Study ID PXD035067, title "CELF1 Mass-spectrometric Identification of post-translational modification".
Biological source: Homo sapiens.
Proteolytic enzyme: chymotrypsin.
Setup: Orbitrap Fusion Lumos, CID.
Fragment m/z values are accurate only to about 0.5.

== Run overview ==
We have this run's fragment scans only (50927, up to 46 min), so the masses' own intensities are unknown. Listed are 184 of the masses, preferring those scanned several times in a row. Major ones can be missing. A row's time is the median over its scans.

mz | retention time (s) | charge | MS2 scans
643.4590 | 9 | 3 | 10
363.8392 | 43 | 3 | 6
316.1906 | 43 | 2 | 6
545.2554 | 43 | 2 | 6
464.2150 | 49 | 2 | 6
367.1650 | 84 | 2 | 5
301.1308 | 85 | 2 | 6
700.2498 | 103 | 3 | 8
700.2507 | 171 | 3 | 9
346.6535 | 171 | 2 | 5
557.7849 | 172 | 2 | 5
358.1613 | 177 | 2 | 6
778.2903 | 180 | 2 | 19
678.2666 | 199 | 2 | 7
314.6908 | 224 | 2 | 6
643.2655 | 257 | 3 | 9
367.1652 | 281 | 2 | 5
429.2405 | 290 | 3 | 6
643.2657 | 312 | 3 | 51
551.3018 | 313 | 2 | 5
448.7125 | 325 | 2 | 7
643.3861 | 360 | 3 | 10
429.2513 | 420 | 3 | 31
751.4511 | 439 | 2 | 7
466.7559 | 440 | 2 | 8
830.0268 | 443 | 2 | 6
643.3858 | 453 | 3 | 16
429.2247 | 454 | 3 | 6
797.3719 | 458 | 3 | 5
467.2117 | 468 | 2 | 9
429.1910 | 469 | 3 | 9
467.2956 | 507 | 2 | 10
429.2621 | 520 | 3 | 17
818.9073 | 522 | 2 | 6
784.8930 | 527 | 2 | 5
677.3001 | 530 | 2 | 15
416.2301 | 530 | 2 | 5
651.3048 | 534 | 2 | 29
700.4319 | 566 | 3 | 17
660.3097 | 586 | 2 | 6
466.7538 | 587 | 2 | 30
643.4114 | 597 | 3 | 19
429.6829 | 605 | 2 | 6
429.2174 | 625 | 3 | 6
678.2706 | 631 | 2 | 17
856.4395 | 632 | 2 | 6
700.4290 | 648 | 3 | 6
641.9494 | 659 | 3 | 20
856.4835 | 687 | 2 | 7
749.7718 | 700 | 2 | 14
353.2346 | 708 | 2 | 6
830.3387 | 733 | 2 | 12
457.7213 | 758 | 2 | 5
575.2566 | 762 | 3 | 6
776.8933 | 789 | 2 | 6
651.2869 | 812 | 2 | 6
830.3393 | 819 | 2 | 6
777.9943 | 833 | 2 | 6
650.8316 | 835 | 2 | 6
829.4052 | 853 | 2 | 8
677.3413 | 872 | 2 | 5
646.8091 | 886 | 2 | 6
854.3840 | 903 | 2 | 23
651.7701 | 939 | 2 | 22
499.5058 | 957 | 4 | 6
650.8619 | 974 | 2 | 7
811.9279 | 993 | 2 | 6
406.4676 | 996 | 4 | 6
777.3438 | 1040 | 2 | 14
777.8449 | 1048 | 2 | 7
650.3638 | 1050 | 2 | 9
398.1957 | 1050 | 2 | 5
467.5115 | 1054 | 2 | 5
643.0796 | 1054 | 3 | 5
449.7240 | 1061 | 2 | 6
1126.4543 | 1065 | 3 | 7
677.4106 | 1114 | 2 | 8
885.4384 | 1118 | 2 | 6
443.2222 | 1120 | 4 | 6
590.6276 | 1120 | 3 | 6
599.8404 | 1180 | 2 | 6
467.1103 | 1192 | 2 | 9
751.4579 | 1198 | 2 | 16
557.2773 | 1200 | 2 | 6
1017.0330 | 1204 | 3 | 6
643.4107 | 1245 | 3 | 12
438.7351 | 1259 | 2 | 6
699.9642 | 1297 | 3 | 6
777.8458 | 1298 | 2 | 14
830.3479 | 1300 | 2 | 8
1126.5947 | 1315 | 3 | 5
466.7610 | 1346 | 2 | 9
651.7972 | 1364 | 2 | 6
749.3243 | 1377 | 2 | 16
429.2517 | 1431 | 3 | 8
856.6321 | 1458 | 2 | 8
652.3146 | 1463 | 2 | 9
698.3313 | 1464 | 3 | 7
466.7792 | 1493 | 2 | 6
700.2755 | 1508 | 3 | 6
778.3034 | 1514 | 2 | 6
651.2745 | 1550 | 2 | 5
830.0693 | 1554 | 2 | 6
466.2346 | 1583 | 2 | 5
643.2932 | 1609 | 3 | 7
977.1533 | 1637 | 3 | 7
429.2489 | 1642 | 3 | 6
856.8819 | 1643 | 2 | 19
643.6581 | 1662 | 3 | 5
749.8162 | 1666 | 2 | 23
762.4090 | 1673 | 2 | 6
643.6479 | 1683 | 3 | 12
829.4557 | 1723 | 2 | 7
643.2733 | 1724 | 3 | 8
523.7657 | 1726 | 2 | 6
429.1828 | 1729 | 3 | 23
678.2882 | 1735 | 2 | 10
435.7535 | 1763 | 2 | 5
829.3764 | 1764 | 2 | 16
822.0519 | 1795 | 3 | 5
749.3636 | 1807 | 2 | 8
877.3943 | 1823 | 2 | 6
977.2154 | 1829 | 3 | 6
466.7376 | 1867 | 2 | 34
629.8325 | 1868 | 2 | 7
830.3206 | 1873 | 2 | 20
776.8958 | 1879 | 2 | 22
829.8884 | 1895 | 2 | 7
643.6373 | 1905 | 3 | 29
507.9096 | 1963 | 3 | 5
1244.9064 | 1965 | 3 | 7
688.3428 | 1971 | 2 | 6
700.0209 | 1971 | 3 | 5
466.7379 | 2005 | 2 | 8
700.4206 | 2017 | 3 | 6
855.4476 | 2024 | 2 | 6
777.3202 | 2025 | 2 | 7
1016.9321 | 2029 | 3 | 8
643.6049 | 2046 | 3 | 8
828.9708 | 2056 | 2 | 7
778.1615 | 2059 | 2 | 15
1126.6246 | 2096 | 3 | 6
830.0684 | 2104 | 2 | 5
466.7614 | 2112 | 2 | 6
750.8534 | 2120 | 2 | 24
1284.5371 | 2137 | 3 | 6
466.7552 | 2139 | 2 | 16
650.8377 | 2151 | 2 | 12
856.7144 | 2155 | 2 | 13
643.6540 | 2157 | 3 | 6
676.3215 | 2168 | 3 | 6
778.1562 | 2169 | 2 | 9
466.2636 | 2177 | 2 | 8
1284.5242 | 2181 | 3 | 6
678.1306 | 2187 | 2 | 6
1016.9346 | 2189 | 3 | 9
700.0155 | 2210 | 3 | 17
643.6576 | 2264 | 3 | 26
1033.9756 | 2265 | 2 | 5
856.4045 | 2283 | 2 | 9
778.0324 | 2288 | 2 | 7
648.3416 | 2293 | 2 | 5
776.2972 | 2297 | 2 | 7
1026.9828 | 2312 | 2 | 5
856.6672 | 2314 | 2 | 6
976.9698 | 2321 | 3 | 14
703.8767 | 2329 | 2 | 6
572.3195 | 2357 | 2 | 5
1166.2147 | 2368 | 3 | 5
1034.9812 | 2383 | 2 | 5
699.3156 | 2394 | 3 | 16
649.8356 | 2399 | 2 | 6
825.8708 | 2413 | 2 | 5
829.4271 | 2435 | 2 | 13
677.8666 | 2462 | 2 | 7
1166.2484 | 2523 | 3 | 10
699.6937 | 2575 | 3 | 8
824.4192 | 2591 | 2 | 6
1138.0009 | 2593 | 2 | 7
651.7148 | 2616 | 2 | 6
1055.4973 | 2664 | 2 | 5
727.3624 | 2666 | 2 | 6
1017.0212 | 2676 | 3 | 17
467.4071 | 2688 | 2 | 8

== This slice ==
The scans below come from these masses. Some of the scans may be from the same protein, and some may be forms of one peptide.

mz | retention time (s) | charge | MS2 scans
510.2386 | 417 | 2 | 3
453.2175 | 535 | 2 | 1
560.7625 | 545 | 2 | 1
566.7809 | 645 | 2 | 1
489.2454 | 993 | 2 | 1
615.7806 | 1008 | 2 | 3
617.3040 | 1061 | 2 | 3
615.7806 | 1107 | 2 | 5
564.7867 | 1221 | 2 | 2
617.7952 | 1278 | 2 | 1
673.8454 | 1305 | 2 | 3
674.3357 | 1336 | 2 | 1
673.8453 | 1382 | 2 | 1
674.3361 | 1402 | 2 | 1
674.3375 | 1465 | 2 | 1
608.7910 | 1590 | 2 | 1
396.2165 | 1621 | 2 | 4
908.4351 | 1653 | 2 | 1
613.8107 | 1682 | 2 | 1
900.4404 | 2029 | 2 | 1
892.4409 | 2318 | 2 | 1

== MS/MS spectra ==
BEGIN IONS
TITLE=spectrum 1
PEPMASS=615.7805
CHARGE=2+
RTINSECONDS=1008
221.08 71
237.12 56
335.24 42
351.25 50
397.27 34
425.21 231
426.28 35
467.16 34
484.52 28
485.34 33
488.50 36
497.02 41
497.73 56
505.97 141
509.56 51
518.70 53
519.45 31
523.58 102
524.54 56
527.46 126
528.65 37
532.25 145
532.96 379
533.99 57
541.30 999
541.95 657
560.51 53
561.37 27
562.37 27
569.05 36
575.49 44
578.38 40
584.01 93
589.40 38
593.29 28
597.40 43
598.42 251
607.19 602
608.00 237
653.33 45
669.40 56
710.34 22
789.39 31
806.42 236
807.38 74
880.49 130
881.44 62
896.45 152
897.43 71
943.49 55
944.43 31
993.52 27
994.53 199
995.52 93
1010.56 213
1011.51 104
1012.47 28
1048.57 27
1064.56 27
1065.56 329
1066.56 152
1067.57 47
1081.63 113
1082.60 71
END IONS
Peak identities: 237.12 is y(2)+; 351.25 is y(3)+; 578.38 is y(6)+; 806.42 is y(8)+; 943.49 is y(9)+; 425.21 is b(4)+; 653.33 is b(6)+; 710.34 is b(7)+; 880.49 is b(9)+; 994.53 is b(10)+; 1065.56 is b(11)+; 789.39 is y(8)-NH3+; 1048.57 is b(11)-NH3+; 397.27 is a(4)+; 607.19 is parent-H2O++; 426.28 is b(4)+ isotope; 807.38 is y(8)+ isotope; 881.44 is b(9)+ isotope; 944.43 is y(9)+ isotope; 995.52 is b(10)+ isotope; 1066.56 is b(11)+ isotope
Sequence: SSLHPMGGLNAM[Oxidation]
Estimated probability: 50%
Other candidates: SSLHPM[Oxidation]GGLNAM (prob. 45%)
Too few site-determining ions to place the modification firmly.

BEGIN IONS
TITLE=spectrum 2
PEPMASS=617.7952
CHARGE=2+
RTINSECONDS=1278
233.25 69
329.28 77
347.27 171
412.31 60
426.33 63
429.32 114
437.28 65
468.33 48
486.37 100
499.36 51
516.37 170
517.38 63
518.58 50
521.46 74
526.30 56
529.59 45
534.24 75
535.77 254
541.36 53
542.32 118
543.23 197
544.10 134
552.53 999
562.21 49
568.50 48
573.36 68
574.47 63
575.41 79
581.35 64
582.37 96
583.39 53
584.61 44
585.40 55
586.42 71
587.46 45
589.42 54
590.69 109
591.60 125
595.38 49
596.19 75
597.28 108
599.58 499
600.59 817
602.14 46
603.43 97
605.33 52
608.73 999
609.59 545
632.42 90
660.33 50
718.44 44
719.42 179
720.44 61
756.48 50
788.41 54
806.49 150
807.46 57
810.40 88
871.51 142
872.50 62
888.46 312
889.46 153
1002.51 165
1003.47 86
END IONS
Peak identities: 233.25 is y(2)+; 347.27 is y(3)+; 575.41 is y(5)+; 632.42 is y(6)+; 719.42 is y(7)+; 806.49 is y(8)+; 429.32 is b(4)+; 516.37 is b(5)+; 603.43 is b(6)+; 660.33 is b(7)+; 888.46 is b(9)+; 1002.51 is b(10)+; 329.28 is y(3)-H2O+; 788.41 is y(8)-H2O+; 412.31 is b(4)-NH3+; 499.36 is b(5)-NH3+; 585.40 is b(6)-H2O+; 586.42 is b(6)-NH3+; 871.51 is b(9)-NH3+; 608.73 is parent-H2O++; 517.38 is b(5)+ isotope; 720.44 is y(7)+ isotope; 807.46 is y(8)+ isotope; 872.50 is b(9)-NH3+ isotope; 889.46 is b(9)+ isotope; 1003.47 is b(10)+ isotope
Sequence: QQTASSGN[Deamidated]LNTL
Estimated probability: 95%

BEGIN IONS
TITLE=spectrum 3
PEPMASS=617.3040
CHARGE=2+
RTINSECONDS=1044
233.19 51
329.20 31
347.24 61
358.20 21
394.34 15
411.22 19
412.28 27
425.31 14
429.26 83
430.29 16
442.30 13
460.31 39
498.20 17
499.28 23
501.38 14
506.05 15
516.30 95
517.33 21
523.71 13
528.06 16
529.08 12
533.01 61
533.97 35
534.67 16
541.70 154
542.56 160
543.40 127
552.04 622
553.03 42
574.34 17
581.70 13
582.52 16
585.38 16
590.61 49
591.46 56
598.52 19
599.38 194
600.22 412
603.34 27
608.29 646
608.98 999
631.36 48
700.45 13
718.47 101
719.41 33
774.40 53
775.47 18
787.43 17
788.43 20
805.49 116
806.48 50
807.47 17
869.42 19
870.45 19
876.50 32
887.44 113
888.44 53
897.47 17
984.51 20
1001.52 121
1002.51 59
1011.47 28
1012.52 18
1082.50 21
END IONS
Compared with scan 2, the neutral mass is about 0.98 Da lighter. The peaks in common include scan 2's b(4)+, b(5)+, b(6)+, y(2)+ and y(3)+.
Peak identities: 233.19 is y(2)+; 347.24 is y(3)+; 460.31 is y(4)+; 631.36 is y(6)+; 718.47 is y(7)+; 805.49 is y(8)+; 876.50 is y(9)+; 358.20 is b(3)+; 429.26 is b(4)+; 516.30 is b(5)+; 603.34 is b(6)+; 774.40 is b(8)+; 887.44 is b(9)+; 1001.52 is b(10)+; 329.20 is y(3)-H2O+; 412.28 is b(4)-NH3+; 499.28 is b(5)-NH3+; 608.29 is parent-H2O++; 430.29 is b(4)+ isotope; 517.33 is b(5)+ isotope; 719.41 is y(7)+ isotope; 775.47 is b(8)+ isotope; 806.48 is y(8)+ isotope; 888.44 is b(9)+ isotope; 1002.51 is b(10)+ isotope
Sequence: QQTASSGNLNTL
Estimated probability: 99%

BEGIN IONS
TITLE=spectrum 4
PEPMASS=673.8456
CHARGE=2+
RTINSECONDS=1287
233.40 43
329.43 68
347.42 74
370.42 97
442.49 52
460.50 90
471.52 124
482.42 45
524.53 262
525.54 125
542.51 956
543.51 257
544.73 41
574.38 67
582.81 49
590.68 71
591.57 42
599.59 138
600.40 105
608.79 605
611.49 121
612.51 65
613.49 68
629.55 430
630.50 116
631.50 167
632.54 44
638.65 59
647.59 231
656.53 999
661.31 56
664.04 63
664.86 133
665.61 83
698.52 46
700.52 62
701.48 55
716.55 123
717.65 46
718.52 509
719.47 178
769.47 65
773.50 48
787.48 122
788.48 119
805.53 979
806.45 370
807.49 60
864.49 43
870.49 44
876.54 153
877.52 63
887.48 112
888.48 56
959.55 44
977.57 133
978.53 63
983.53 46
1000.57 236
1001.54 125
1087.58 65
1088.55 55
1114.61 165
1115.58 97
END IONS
Compared with scan 3, the neutral mass is about 113.08 Da heavier. The peaks in common include scan 3's y(2)+, y(3)+, y(4)+, y(6)+, y(7)+, y(8)+ and y(9)+. Moved by the same mass: that scan's b(3)+ to 471.52 (b(4)+ here), b(4)+ to 542.51 (b(5)+ here), b(5)+ to 629.55 (b(6)+ here), b(6)+ to 716.55 (b(7)+ here), b(8)+ to 887.48 (b(9)+ here).
Peak identities: 233.40 is y(2)+; 347.42 is y(3)+; 460.50 is y(4)+; 574.38 is y(5)+; 631.50 is y(6)+; 718.52 is y(7)+; 805.53 is y(8)+; 876.54 is y(9)+; 977.57 is y(10)+; 370.42 is b(3)+; 471.52 is b(4)+; 542.51 is b(5)+; 629.55 is b(6)+; 716.55 is b(7)+; 773.50 is b(8)+; 887.48 is b(9)+; 1000.57 is b(10)+; 1114.61 is b(11)+; 329.43 is y(3)-H2O+; 442.49 is y(4)-H2O+; 613.49 is y(6)-H2O+; 700.52 is y(7)-H2O+; 787.48 is y(8)-H2O+; 959.55 is y(10)-H2O+; 1087.58 is y(11)-H2O+; 524.53 is b(5)-H2O+; 611.49 is b(6)-H2O+; 698.52 is b(7)-H2O+; 870.49 is b(9)-NH3+; 983.53 is b(10)-NH3+; 664.86 is parent-H2O++; 543.51 is b(5)+ isotope; 630.50 is b(6)+ isotope; 632.54 is y(6)+ isotope; 717.65 is b(7)+ isotope; 719.47 is y(7)+ isotope; 806.45 is y(8)+ isotope; 877.52 is y(9)+ isotope; 888.48 is b(9)+ isotope; 978.53 is y(10)+ isotope; 1001.54 is b(10)+ isotope; 1088.55 is y(11)-H2O+ isotope; 1115.58 is b(11)+ isotope
Sequence: LQQTASSGNLNTL
Estimated probability: 99%

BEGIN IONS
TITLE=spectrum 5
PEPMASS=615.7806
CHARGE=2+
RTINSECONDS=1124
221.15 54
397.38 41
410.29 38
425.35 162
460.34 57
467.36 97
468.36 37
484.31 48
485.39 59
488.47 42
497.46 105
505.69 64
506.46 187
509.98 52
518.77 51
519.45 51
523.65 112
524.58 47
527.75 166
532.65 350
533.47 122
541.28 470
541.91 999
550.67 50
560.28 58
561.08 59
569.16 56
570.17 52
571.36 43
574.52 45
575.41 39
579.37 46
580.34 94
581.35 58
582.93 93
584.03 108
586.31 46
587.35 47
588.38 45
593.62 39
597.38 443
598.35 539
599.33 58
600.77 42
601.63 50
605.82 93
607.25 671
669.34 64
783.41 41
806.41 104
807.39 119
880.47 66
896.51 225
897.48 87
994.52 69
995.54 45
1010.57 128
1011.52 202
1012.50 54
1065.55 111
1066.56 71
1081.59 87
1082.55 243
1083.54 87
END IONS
Peak identities: 221.15 is y(2)+; 806.41 is y(8)+; 425.35 is b(4)+; 669.34 is b(6)+; 783.41 is b(8)+; 896.51 is b(9)+; 1010.57 is b(10)+; 1081.59 is b(11)+; 541.28 is b(11)++; 397.38 is a(4)+; 607.25 is parent-H2O++; 897.48 is b(9)+ isotope
Sequence: SSLHPM[Oxidation]GGLNAM
Estimated probability: 99%

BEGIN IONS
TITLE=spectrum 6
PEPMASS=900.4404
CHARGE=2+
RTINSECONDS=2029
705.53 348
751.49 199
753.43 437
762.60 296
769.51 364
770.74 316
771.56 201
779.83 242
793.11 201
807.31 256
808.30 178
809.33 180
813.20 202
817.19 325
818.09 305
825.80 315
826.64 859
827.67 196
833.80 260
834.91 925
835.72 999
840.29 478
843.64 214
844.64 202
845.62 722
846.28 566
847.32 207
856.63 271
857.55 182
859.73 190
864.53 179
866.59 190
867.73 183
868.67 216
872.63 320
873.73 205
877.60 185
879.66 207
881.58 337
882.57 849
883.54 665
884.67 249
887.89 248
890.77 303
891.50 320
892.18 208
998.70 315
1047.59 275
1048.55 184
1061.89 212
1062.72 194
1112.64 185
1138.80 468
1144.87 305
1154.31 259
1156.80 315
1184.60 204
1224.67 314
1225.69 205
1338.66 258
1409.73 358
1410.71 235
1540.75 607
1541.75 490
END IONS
Peak identities: 1047.59 is y(10)+; 1184.60 is y(11)+; 793.11 is y(15)++; 843.64 is y(16)++; 753.43 is b(7)+; 1224.67 is b(12)+; 1338.66 is b(13)+; 1409.73 is b(14)+; 705.53 is b(14)++; 1540.75 is b(15)+; 891.50 is parent-H2O++; 1048.55 is y(10)+ isotope; 1225.69 is b(12)+ isotope; 1410.71 is b(14)+ isotope; 1541.75 is b(15)+ isotope
Sequence: NTLSSLHPM[Oxidation]GGLNAMQL
Estimated probability: 99%

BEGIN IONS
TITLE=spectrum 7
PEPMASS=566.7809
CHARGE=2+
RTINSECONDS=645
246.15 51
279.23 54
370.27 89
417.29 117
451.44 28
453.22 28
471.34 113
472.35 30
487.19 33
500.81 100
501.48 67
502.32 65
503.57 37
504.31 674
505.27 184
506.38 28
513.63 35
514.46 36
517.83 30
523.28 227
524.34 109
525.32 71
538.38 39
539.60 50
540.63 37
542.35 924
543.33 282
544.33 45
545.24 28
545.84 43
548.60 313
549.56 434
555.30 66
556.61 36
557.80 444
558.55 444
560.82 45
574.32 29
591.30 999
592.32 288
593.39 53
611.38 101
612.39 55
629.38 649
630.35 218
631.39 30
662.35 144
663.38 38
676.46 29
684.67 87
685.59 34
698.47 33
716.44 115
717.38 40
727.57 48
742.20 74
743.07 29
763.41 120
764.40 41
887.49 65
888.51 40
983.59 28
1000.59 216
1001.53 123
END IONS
Relative to scan 4, this peptide measures about 214.13 Da lighter. Recurring here: scan 4's b(3)+, b(4)+, b(5)+, b(6)+, b(7)+, b(9)+ and b(10)+. Shifted by that mass: scan 4's y(4)+ to 246.15 (y(2)+ here), y(6)+ to 417.29 (y(4)+ here), y(7)+ to 504.31 (y(5)+ here), y(8)+ to 591.30 (y(6)+ here), y(9)+ to 662.35 (y(7)+ here).
Peak identities: 246.15 is y(2)+; 417.29 is y(4)+; 504.31 is y(5)+; 591.30 is y(6)+; 662.35 is y(7)+; 763.41 is y(8)+; 370.27 is b(3)+; 471.34 is b(4)+; 542.35 is b(5)+; 629.38 is b(6)+; 716.44 is b(7)+; 887.49 is b(9)+; 1000.59 is b(10)+; 487.19 is y(5)-NH3+; 574.32 is y(6)-NH3+; 453.22 is b(4)-H2O+; 611.38 is b(6)-H2O+; 698.47 is b(7)-H2O+; 983.59 is b(10)-NH3+; 557.80 is parent-H2O++; 472.35 is b(4)+ isotope; 505.27 is y(5)+ isotope; 543.33 is b(5)+ isotope; 592.32 is y(6)+ isotope; 630.35 is b(6)+ isotope; 663.38 is y(7)+ isotope; 717.38 is b(7)+ isotope; 764.40 is y(8)+ isotope; 888.51 is b(9)+ isotope
Sequence: LQQTASSGNLN
Estimated probability: 99%

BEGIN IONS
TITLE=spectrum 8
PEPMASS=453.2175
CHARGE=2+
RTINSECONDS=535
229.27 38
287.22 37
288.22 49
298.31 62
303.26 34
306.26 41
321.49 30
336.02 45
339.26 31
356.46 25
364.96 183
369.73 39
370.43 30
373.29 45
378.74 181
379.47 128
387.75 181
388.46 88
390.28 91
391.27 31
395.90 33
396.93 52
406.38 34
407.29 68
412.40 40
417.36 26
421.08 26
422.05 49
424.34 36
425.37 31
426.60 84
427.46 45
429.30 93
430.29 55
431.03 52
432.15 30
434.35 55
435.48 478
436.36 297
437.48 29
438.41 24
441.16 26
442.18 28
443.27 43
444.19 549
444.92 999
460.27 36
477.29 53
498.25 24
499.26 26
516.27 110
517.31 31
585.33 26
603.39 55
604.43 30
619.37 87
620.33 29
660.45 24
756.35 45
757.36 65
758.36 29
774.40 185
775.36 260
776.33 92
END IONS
Against scan 3, this peptide measures about 328.17 Da lighter. Recurring here: scan 3's b(4)+, b(5)+, b(6)+ and b(8)+. Shifted by that mass: that scan's y(6)+ to 303.26 (y(3)+ here), y(7)+ to 390.28 (y(4)+ here), y(8)+ to 477.29 (y(5)+ here).
Peak identities: 303.26 is y(3)+; 390.28 is y(4)+; 477.29 is y(5)+; 429.30 is b(4)+; 516.27 is b(5)+; 603.39 is b(6)+; 660.45 is b(7)+; 774.40 is b(8)+; 373.29 is y(4)-NH3+; 460.27 is y(5)-NH3+; 498.25 is b(5)-H2O+; 499.26 is b(5)-NH3+; 585.33 is b(6)-H2O+; 756.35 is b(8)-H2O+; 757.36 is b(8)-NH3+; 444.19 is parent-H2O++; 391.27 is y(4)+ isotope; 517.31 is b(5)+ isotope; 758.36 is b(8)-NH3+ isotope
Sequence: QQTASSGNL
Estimated probability: 99%

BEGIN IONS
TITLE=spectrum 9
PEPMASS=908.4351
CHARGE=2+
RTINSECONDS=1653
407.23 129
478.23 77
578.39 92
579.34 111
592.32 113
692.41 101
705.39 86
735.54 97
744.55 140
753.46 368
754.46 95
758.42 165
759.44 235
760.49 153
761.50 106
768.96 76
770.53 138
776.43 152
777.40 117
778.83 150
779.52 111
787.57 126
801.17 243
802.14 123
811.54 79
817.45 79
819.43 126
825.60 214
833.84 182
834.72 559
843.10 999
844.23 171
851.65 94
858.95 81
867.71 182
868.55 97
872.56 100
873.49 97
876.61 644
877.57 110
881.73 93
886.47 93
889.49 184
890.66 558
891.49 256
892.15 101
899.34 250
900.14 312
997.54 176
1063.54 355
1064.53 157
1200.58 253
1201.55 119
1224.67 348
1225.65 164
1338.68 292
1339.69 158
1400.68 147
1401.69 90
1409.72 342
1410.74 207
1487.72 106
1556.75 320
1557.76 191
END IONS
Relative to scan 6, this peptide measures about 15.99 Da heavier. Shared peaks include that scan's b(7)+, b(12)+, b(13)+ and b(14)+. Moved by the same mass, divided by the ion's charge: that scan's b(15)+ to 1556.75, y(10)+ to 1063.54, y(11)+ to 1200.58, y(15)++ to 801.17, y(16)++ to 851.65.
Peak identities: 407.23 is y(3)+; 478.23 is y(4)+; 592.32 is y(5)+; 705.39 is y(6)+; 819.43 is y(8)+; 1063.54 is y(10)+; 1200.58 is y(11)+; 1400.68 is y(13)+; 1487.72 is y(14)+; 801.17 is y(15)++; 851.65 is y(16)++; 753.46 is b(7)+; 997.54 is b(9)+; 1224.67 is b(12)+; 1338.68 is b(13)+; 1409.72 is b(14)+; 1556.75 is b(15)+; 843.10 is b(16)++; 735.54 is y(14)-H2O++ or b(7)-H2O+; 899.34 is parent-H2O++; 754.46 is b(7)+ isotope; 1064.53 is y(10)+ isotope; 1201.55 is y(11)+ isotope; 1225.65 is b(12)+ isotope; 1339.69 is b(13)+ isotope; 1401.69 is y(13)+ isotope; 1410.74 is b(14)+ isotope; 1557.76 is b(15)+ isotope
Sequence: NTLSSLHPM[Oxidation]GGLNAM[Oxidation]QL
Estimated probability: 99%

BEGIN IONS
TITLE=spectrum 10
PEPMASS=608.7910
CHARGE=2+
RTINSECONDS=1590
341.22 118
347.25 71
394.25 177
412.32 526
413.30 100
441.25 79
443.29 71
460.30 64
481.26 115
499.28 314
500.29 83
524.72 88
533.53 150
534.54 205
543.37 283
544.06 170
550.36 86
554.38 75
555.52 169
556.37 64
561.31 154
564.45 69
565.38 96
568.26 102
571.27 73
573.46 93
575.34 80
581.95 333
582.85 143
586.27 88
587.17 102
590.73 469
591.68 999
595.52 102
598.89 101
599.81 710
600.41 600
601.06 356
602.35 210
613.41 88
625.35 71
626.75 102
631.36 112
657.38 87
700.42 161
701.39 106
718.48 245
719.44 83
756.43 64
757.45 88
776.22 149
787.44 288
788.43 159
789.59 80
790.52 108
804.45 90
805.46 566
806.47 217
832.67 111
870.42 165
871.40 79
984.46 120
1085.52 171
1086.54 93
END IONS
Against scan 3, the neutral mass is about 17.03 Da lighter. Recurring here: scan 3's y(3)+, y(4)+, y(6)+, y(7)+ and y(8)+. Shifted by that mass: that scan's b(3)+ to 341.22, b(4)+ to 412.32, b(5)+ to 499.28, b(6)+ to 586.27, b(8)+ to 757.45.
Peak identities: 347.25 is y(3)+; 460.30 is y(4)+; 631.36 is y(6)+; 718.48 is y(7)+; 805.46 is y(8)+; 341.22 is b(3)+; 412.32 is b(4)+; 499.28 is b(5)+; 586.27 is b(6)+; 757.45 is b(8)+; 870.42 is b(9)+; 984.46 is b(10)+; 1085.52 is b(11)+; 443.29 is y(4)-NH3+; 613.41 is y(6)-H2O+; 700.42 is y(7)-H2O+; 787.44 is y(8)-H2O+; 394.25 is b(4)-H2O+; 481.26 is b(5)-H2O+; 568.26 is b(6)-H2O+; 625.35 is b(7)-H2O+; 599.81 is parent-H2O++; 413.30 is b(4)+ isotope; 500.29 is b(5)+ isotope; 719.44 is y(7)+ isotope; 806.47 is y(8)+ isotope; 871.40 is b(9)+ isotope; 1086.54 is b(11)+ isotope
Sequence: [Gln->pyro-Glu]-QQTASSGNLNTL
Estimated probability: 99%

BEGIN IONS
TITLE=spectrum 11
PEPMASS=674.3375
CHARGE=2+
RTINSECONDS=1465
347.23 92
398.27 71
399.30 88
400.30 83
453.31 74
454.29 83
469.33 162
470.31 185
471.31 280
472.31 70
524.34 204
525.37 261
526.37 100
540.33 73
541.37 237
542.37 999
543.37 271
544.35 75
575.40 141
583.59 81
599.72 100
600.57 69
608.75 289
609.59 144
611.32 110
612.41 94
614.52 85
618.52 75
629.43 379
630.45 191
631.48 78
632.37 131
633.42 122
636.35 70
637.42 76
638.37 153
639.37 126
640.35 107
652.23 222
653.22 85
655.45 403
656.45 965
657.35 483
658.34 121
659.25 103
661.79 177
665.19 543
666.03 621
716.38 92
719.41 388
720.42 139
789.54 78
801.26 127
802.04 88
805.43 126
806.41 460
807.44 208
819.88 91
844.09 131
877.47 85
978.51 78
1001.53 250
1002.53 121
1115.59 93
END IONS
Compared with scan 4, this peptide measures about 0.98 Da heavier. Shared peaks include that scan's b(4)+, b(5)+, b(6)+, b(7)+ and y(3)+.
Peak identities: 347.23 is y(3)+; 575.40 is y(5)+; 632.37 is y(6)+; 719.41 is y(7)+; 806.41 is y(8)+; 877.47 is y(9)+; 978.51 is y(10)+; 471.31 is b(4)+; 542.37 is b(5)+; 629.43 is b(6)+; 716.38 is b(7)+; 1001.53 is b(10)+; 1115.59 is b(11)+; 789.54 is y(8)-NH3+; 453.31 is b(4)-H2O+; 454.29 is b(4)-NH3+; 524.34 is b(5)-H2O+; 525.37 is b(5)-NH3+; 611.32 is b(6)-H2O+; 665.19 is parent-H2O++; 472.31 is b(4)+ isotope; 526.37 is b(5)-NH3+ isotope; 543.37 is b(5)+ isotope; 630.45 is b(6)+ isotope; 720.42 is y(7)+ isotope; 807.44 is y(8)+ isotope; 1002.53 is b(10)+ isotope
Sequence: LQQTASSGN[Deamidated]LNTL
Estimated probability: 95%

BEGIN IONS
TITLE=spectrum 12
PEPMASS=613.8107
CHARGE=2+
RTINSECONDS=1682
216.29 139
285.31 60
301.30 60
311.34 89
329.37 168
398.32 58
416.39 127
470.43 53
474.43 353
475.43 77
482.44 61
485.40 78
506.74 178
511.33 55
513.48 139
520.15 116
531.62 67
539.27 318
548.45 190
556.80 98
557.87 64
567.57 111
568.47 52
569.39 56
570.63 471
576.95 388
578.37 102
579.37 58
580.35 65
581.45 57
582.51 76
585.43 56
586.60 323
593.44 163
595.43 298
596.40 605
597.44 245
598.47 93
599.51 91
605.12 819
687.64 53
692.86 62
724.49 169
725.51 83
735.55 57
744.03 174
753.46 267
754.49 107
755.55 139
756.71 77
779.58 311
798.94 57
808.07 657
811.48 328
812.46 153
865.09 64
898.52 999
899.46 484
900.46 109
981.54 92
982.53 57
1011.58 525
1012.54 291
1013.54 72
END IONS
Against scan 6, the neutral mass is about 573.26 Da lighter. The peaks in common include that scan's b(7)+. Moved by the same mass, divided by the ion's charge: scan 6's y(10)+ to 474.43 (y(5)+ here), y(16)++ to 556.80 (y(11)++ here).
Peak identities: 474.43 is y(5)+; 724.49 is y(7)+; 811.48 is y(8)+; 898.52 is y(9)+; 1011.58 is y(10)+; 556.80 is y(11)++; 216.29 is b(2)+; 329.37 is b(3)+; 416.39 is b(4)+; 753.46 is b(7)+; 981.54 is b(9)+; 311.34 is b(3)-H2O+; 398.32 is b(4)-H2O+; 485.40 is b(5)-H2O+; 735.55 is b(7)-H2O+; 301.30 is a(3)+; 605.12 is parent-H2O++; 725.51 is y(7)+ isotope; 754.49 is b(7)+ isotope; 812.46 is y(8)+ isotope; 899.46 is y(9)+ isotope; 982.53 is b(9)+ isotope; 1012.54 is y(10)+ isotope
Sequence: NTLSSLHPMGGL
Estimated probability: 99%

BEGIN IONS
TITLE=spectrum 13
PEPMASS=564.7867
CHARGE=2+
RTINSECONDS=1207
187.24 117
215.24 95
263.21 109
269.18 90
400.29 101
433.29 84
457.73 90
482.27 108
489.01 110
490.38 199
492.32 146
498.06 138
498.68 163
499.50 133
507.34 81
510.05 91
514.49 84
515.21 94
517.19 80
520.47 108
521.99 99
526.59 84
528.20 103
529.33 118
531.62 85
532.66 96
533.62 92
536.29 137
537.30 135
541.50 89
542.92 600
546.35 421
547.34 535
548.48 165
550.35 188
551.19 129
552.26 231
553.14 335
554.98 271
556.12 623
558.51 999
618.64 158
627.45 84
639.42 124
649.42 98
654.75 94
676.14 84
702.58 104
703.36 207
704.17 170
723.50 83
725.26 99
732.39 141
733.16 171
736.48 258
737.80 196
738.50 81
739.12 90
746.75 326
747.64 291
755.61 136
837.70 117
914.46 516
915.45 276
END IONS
Peak identities: 490.38 is y(5)+; 627.45 is y(6)+; 914.46 is y(9)+; 514.49 is y(10)++; 215.24 is b(2)+; 639.42 is b(6)+; 736.48 is b(7)+; 187.24 is a(2)+; 556.12 is parent-H2O++; 915.45 is y(9)+ isotope
Sequence: TLSSLHPM[Oxidation]GGL
Estimated probability: 99%

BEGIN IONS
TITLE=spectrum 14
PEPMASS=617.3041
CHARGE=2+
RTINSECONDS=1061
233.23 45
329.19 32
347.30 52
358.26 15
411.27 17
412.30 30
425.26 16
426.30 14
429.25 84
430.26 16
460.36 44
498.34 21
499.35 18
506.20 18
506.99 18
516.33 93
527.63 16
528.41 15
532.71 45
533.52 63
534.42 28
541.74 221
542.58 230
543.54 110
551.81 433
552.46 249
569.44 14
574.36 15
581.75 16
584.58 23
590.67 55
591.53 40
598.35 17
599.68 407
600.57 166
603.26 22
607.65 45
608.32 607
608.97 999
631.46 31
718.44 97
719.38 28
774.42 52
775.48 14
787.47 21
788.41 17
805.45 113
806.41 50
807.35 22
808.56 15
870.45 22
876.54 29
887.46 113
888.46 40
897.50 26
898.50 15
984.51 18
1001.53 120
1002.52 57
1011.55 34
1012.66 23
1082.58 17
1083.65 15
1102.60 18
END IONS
Same precursor as scan 3 and at about the same time. Recurring here: that scan's b(10)+, y(2)+, y(3)+, y(4)+, y(6)+, y(7)+, y(8)+ and y(9)+.
Peak identities: 233.23 is y(2)+; 347.30 is y(3)+; 460.36 is y(4)+; 574.36 is y(5)+; 631.46 is y(6)+; 718.44 is y(7)+; 805.45 is y(8)+; 876.54 is y(9)+; 429.25 is b(4)+; 516.33 is b(5)+; 603.26 is b(6)+; 774.42 is b(8)+; 887.46 is b(9)+; 1001.53 is b(10)+; 1102.60 is b(11)+; 329.19 is y(3)-H2O+; 787.47 is y(8)-H2O+; 412.30 is b(4)-NH3+; 498.34 is b(5)-H2O+; 870.45 is b(9)-NH3+; 608.32 is parent-H2O++; 430.26 is b(4)+ isotope; 719.38 is y(7)+ isotope; 775.48 is b(8)+ isotope; 806.41 is y(8)+ isotope; 888.46 is b(9)+ isotope; 1002.52 is b(10)+ isotope
Sequence: QQTASSGNLNTL
Estimated probability: 99%

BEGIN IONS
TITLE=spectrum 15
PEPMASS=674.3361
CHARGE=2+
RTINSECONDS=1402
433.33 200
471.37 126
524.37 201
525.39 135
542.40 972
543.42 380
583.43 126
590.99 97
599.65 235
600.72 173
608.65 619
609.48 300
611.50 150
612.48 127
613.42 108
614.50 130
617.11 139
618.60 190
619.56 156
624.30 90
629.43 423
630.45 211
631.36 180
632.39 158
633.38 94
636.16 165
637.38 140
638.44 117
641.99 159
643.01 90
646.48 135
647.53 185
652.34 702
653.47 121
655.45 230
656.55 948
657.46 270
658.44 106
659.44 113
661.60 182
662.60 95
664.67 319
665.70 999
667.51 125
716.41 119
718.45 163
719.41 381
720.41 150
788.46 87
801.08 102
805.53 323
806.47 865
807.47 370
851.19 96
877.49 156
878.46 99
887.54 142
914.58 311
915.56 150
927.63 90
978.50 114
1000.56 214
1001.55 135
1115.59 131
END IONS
Same precursor as scan 11. A modification may sit on another residue here, which would move the fragments between the two sites. Shared peaks include scan 11's b(6)+, b(7)+, b(11)+, y(6)+, y(7)+, y(8)+, y(9)+ and y(10)+.
Peak identities: 632.39 is y(6)+; 719.41 is y(7)+; 806.47 is y(8)+; 877.49 is y(9)+; 978.50 is y(10)+; 471.37 is b(4)+; 542.40 is b(5)+; 629.43 is b(6)+; 716.41 is b(7)+; 887.54 is b(9)+; 1000.56 is b(10)+; 1115.59 is b(11)+; 788.46 is y(8)-H2O+; 524.37 is b(5)-H2O+; 665.70 is parent-H2O++; 543.42 is b(5)+ isotope; 630.45 is b(6)+ isotope; 720.41 is y(7)+ isotope; 807.47 is y(8)+ isotope; 878.46 is y(9)+ isotope; 1001.55 is b(10)+ isotope
Sequence: LQQTASSGNLN[Deamidated]TL
Estimated probability: 85%
Other candidates: LQQTASSGN[Deamidated]LNTL (prob. 10%)
Too few site-determining ions to place the modification firmly.

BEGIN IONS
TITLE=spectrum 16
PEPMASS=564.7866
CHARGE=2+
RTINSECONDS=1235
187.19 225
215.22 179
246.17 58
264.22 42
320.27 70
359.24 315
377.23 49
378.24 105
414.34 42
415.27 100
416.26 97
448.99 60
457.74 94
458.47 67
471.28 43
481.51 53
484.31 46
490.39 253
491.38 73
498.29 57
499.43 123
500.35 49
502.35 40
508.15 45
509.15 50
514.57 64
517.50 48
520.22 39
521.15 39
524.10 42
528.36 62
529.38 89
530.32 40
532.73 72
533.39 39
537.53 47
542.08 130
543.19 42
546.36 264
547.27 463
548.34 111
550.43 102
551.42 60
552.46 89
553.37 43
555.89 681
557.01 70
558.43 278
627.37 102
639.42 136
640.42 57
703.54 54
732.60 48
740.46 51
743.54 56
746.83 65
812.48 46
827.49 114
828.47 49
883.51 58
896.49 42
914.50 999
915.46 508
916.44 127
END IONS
The same precursor as scan 13 and at about the same time. Recurring here: scan 13's b(2)+, b(6)+, y(5)+, y(6)+ and y(9)+.
Peak identities: 246.17 is y(3)+; 490.39 is y(5)+; 627.37 is y(6)+; 740.46 is y(7)+; 827.49 is y(8)+; 914.50 is y(9)+; 457.74 is y(9)++; 215.22 is b(2)+; 502.35 is b(5)+; 639.42 is b(6)+; 883.51 is b(8)+; 499.43 is b(10)++; 896.49 is y(9)-H2O+; 484.31 is b(5)-H2O+; 187.19 is a(2)+; 555.89 is parent-H2O++; 491.38 is y(5)+ isotope; 640.42 is b(6)+ isotope; 828.47 is y(8)+ isotope; 915.46 is y(9)+ isotope
Sequence: TLSSLHPM[Oxidation]GGL
Estimated probability: 98%

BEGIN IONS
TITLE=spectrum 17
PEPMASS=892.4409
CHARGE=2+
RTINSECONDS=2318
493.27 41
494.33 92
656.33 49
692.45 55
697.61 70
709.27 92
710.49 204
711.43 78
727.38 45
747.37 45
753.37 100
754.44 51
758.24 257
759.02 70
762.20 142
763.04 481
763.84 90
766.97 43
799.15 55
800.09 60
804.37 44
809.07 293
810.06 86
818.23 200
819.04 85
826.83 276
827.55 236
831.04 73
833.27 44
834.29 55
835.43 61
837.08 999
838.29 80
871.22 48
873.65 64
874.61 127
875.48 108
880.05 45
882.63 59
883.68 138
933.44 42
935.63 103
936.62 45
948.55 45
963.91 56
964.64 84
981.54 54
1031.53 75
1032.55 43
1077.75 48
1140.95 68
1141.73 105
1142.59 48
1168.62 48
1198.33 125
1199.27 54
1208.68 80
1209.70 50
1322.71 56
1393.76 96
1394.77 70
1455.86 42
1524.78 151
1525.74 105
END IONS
Against scan 6, the neutral mass is about 16.00 Da lighter. Recurring here: that scan's b(7)+. Shifted by that mass: that scan's b(12)+ to 1208.68, b(13)+ to 1322.71, b(14)+ to 1393.76, b(15)+ to 1524.78, y(10)+ to 1031.53.
Peak identities: 1031.53 is y(10)+; 1168.62 is y(11)+; 1455.86 is y(14)+; 835.43 is y(16)++; 753.37 is b(7)+; 981.54 is b(9)+; 1208.68 is b(12)+; 1322.71 is b(13)+; 1393.76 is b(14)+; 1524.78 is b(15)+; 763.04 is b(15)++; 964.64 is b(9)-NH3+; 883.68 is parent-H2O++; 754.44 is b(7)+ isotope; 1032.55 is y(10)+ isotope; 1209.70 is b(12)+ isotope; 1394.77 is b(14)+ isotope; 1525.74 is b(15)+ isotope
Sequence: NTLSSLHPMGGLNAMQL
Estimated probability: 99%

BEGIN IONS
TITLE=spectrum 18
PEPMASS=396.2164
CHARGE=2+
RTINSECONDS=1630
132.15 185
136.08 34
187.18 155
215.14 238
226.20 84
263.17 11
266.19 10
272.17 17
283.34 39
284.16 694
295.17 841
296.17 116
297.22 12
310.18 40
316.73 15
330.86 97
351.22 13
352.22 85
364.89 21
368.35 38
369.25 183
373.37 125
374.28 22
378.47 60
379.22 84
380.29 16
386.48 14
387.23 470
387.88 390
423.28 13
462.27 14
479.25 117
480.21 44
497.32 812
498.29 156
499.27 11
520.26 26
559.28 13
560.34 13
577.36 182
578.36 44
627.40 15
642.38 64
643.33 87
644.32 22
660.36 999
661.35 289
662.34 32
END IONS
Peak identities: 132.15 is y(1)+; 295.17 is y(2)+; 423.28 is y(3)+; 520.26 is y(4)+; 577.36 is y(5)+; 215.14 is b(2)+; 369.25 is b(4)+; 497.32 is b(5)+; 660.36 is b(6)+; 479.25 is b(5)-H2O+; 642.38 is b(6)-H2O+; 643.33 is b(6)-NH3+; 187.18 is a(2)+; 387.23 is parent-H2O++; 136.08 is Y immonium; 498.29 is b(5)+ isotope; 578.36 is y(5)+ isotope; 644.32 is b(6)-NH3+ isotope; 661.35 is b(6)+ isotope
Sequence: TLGPQYL
Estimated probability: 99%

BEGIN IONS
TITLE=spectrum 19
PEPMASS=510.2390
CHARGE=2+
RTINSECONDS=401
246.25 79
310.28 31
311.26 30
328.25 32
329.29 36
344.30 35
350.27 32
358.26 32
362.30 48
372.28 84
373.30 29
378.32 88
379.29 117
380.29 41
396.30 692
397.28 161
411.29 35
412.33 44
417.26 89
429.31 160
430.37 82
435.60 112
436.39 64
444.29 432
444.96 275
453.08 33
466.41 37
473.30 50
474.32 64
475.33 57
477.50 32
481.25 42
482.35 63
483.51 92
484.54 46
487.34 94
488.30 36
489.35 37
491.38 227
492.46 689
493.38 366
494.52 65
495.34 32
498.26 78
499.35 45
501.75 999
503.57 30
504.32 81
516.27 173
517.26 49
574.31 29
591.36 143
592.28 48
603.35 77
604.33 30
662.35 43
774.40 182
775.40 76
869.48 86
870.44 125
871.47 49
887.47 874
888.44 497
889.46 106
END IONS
Compared with scan 7, this peptide measures about 113.08 Da lighter. The peaks in common include scan 7's y(2)+, y(4)+, y(5)+, y(6)+ and y(7)+. Moved by the same mass: scan 7's b(4)+ to 358.26 (b(3)+ here), b(5)+ to 429.31 (b(4)+ here), b(6)+ to 516.27 (b(5)+ here), b(7)+ to 603.35 (b(6)+ here), b(9)+ to 774.40 (b(8)+ here).
Peak identities: 246.25 is y(2)+; 417.26 is y(4)+; 504.32 is y(5)+; 591.36 is y(6)+; 662.35 is y(7)+; 358.26 is b(3)+; 429.31 is b(4)+; 516.27 is b(5)+; 603.35 is b(6)+; 774.40 is b(8)+; 887.47 is b(9)+; 487.34 is y(5)-NH3+; 574.31 is y(6)-NH3+; 411.29 is b(4)-H2O+; 412.33 is b(4)-NH3+; 498.26 is b(5)-H2O+; 869.48 is b(9)-H2O+; 870.44 is b(9)-NH3+; 517.26 is b(5)+ isotope; 592.28 is y(6)+ isotope; 604.33 is b(6)+ isotope; 775.40 is b(8)+ isotope; 871.47 is b(9)-NH3+ isotope; 888.44 is b(9)+ isotope
Sequence: QQTASSGNLN
Estimated probability: 99%

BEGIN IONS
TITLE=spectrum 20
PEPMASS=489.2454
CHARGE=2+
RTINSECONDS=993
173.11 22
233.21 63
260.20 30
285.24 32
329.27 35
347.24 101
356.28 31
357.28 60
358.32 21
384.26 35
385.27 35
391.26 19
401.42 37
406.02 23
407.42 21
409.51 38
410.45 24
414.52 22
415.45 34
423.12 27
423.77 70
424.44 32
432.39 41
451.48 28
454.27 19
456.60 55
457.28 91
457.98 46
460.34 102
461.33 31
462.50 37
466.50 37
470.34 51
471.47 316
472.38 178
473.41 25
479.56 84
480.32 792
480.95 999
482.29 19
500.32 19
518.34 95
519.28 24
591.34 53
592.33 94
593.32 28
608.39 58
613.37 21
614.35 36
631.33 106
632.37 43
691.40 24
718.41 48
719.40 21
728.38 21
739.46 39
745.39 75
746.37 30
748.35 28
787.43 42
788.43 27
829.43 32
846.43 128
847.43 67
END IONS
Against scan 3, the neutral mass is about 256.12 Da lighter. Shared peaks include scan 3's y(2)+, y(4)+ and y(7)+. Shifted by that mass: that scan's b(4)+ to 173.11 (b(2)+ here), b(5)+ to 260.20 (b(3)+ here), b(8)+ to 518.34 (b(6)+ here), b(10)+ to 745.39 (b(8)+ here).
Peak identities: 233.21 is y(2)+; 460.34 is y(4)+; 718.41 is y(7)+; 173.11 is b(2)+; 260.20 is b(3)+; 518.34 is b(6)+; 745.39 is b(8)+; 846.43 is b(9)+; 787.43 is y(8)-H2O+; 500.32 is b(6)-H2O+; 728.38 is b(8)-NH3+; 829.43 is b(9)-NH3+; 347.24 is y(3)+ or b(4)+; 631.33 is b(7)+ or y(6)+; 480.32 is parent-H2O++; 461.33 is y(4)+ isotope; 519.28 is b(6)+ isotope; 719.40 is y(7)+ isotope; 746.37 is b(8)+ isotope; 847.43 is b(9)+ isotope
Sequence: TASSGNLNTL
Estimated probability: 99%

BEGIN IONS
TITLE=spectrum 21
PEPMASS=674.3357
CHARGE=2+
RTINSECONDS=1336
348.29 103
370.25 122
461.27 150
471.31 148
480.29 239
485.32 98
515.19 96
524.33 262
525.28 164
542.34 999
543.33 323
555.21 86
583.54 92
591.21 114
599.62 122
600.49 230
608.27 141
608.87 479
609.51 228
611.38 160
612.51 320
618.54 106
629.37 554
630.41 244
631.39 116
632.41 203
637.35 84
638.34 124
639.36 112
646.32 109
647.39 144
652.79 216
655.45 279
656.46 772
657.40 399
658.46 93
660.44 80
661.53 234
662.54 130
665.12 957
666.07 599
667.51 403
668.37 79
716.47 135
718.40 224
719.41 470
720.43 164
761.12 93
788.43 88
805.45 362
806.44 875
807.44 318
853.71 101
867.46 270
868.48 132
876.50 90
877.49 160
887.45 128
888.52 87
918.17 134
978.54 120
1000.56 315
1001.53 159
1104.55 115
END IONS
The same precursor as scan 15. Shared peaks include scan 15's b(7)+, b(9)+, b(10)+, y(6)+, y(7)+, y(8)+, y(9)+ and y(10)+.
Peak identities: 348.29 is y(3)+; 461.27 is y(4)+; 632.41 is y(6)+; 719.41 is y(7)+; 806.44 is y(8)+; 877.49 is y(9)+; 978.54 is y(10)+; 370.25 is b(3)+; 471.31 is b(4)+; 542.34 is b(5)+; 629.37 is b(6)+; 716.47 is b(7)+; 887.45 is b(9)+; 1000.56 is b(10)+; 788.43 is y(8)-H2O+; 524.33 is b(5)-H2O+; 611.38 is b(6)-H2O+; 665.12 is parent-H2O++; 543.33 is b(5)+ isotope; 630.41 is b(6)+ isotope; 720.43 is y(7)+ isotope; 807.44 is y(8)+ isotope; 888.52 is b(9)+ isotope; 1001.53 is b(10)+ isotope
Sequence: LQQTASSGNLN[Deamidated]TL
Estimated probability: 95%

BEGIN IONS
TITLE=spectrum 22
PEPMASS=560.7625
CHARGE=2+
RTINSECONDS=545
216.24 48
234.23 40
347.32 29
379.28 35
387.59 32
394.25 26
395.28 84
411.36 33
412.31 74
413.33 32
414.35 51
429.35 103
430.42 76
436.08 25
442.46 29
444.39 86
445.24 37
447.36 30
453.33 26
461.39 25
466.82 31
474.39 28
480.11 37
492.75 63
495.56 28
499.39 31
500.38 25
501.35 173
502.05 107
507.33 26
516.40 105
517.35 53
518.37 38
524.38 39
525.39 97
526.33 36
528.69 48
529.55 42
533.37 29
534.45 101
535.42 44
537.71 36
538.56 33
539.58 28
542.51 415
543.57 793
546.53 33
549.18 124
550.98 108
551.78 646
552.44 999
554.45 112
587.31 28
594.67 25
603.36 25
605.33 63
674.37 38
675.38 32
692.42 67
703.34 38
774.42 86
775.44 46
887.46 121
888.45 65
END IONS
Compared with scan 19, the neutral mass is about 101.05 Da heavier. Recurring here: scan 19's b(4)+, b(5)+, b(6)+, b(8)+ and b(9)+. Shifted by that mass: scan 19's y(2)+ to 347.32 (y(3)+ here), y(5)+ to 605.33 (y(6)+ here), y(6)+ to 692.42 (y(7)+ here).
Peak identities: 234.23 is y(2)+; 347.32 is y(3)+; 461.39 is y(4)+; 605.33 is y(6)+; 692.42 is y(7)+; 429.35 is b(4)+; 516.40 is b(5)+; 603.36 is b(6)+; 774.42 is b(8)+; 887.46 is b(9)+; 216.24 is y(2)-H2O+; 501.35 is y(5)-NH3+; 587.31 is y(6)-H2O+; 674.37 is y(7)-H2O+; 411.36 is b(4)-H2O+; 412.31 is b(4)-NH3+; 499.39 is b(5)-NH3+; 551.78 is parent-H2O++; 775.44 is b(8)+ isotope; 888.45 is b(9)+ isotope
Sequence: QQTASSGNLNT
Estimated probability: 99%

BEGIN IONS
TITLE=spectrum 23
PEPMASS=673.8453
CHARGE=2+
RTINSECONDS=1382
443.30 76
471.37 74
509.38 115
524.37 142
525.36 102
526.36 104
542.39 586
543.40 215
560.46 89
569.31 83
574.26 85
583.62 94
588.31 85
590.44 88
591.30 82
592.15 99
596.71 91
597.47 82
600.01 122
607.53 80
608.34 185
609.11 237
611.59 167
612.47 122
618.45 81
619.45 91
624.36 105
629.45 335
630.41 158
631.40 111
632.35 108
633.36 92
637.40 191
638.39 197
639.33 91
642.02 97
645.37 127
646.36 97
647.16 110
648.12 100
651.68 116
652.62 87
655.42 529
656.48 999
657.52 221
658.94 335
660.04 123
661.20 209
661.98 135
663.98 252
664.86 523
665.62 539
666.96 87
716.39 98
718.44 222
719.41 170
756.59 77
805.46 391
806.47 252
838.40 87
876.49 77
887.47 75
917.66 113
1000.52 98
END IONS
The same precursor as scan 4, but 2 min later. Shared peaks include that scan's b(6)+, b(7)+, b(9)+, b(10)+, y(5)+, y(7)+, y(8)+ and y(9)+.
Peak identities: 574.26 is y(5)+; 718.44 is y(7)+; 805.46 is y(8)+; 876.49 is y(9)+; 471.37 is b(4)+; 542.39 is b(5)+; 629.45 is b(6)+; 716.39 is b(7)+; 887.47 is b(9)+; 1000.52 is b(10)+; 524.37 is b(5)-H2O+; 756.59 is b(8)-NH3+; 664.86 is parent-H2O++; 543.40 is b(5)+ isotope; 630.41 is b(6)+ isotope; 806.47 is y(8)+ isotope
Sequence: LQQTASSGNLNTL
Estimated probability: 99%

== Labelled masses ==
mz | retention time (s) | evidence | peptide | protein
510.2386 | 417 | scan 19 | QQTASSGNLN | CELF1
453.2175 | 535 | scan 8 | QQTASSGNL | CELF1
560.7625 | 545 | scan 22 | QQTASSGNLNT | CELF1
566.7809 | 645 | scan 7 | LQQTASSGNLN | CELF1
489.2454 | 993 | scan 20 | TASSGNLNTL | CELF1
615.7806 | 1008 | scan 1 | SSLHPMGGLNAM[Oxidation] (site uncertain) | CELF1
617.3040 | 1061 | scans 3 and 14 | QQTASSGNLNTL | CELF1
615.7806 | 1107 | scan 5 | SSLHPM[Oxidation]GGLNAM | CELF1
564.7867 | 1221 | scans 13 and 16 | TLSSLHPM[Oxidation]GGL | CELF1
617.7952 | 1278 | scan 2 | QQTASSGN[Deamidated]LNTL | CELF1
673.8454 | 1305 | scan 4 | LQQTASSGNLNTL | CELF1
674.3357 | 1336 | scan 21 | LQQTASSGNLN[Deamidated]TL | CELF1
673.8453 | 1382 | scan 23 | LQQTASSGNLNTL | CELF1
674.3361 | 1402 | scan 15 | LQQTASSGNLN[Deamidated]TL (site uncertain) | CELF1
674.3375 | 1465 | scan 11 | LQQTASSGN[Deamidated]LNTL | CELF1
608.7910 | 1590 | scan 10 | [Gln->pyro-Glu]-QQTASSGNLNTL | CELF1
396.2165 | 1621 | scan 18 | TLGPQYL | CELF1
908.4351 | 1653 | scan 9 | NTLSSLHPM[Oxidation]GGLNAM[Oxidation]QL | CELF1
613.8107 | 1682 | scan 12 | NTLSSLHPMGGL | CELF1
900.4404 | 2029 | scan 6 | NTLSSLHPM[Oxidation]GGLNAMQL | CELF1
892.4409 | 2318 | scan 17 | NTLSSLHPMGGLNAMQL | CELF1

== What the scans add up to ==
- Scans 1, 2, 3, 4, 5, 6, 7, 8, 9, 10, 11, 12, 13, 14, 15, 16, 17, 18, 19, 20, 21, 22 and 23: 12 peptides of CUGBP Elav-like family member 1 (CELF1, Q92879). These scans cover residues 222-228 and 235-261 of its 486 residues.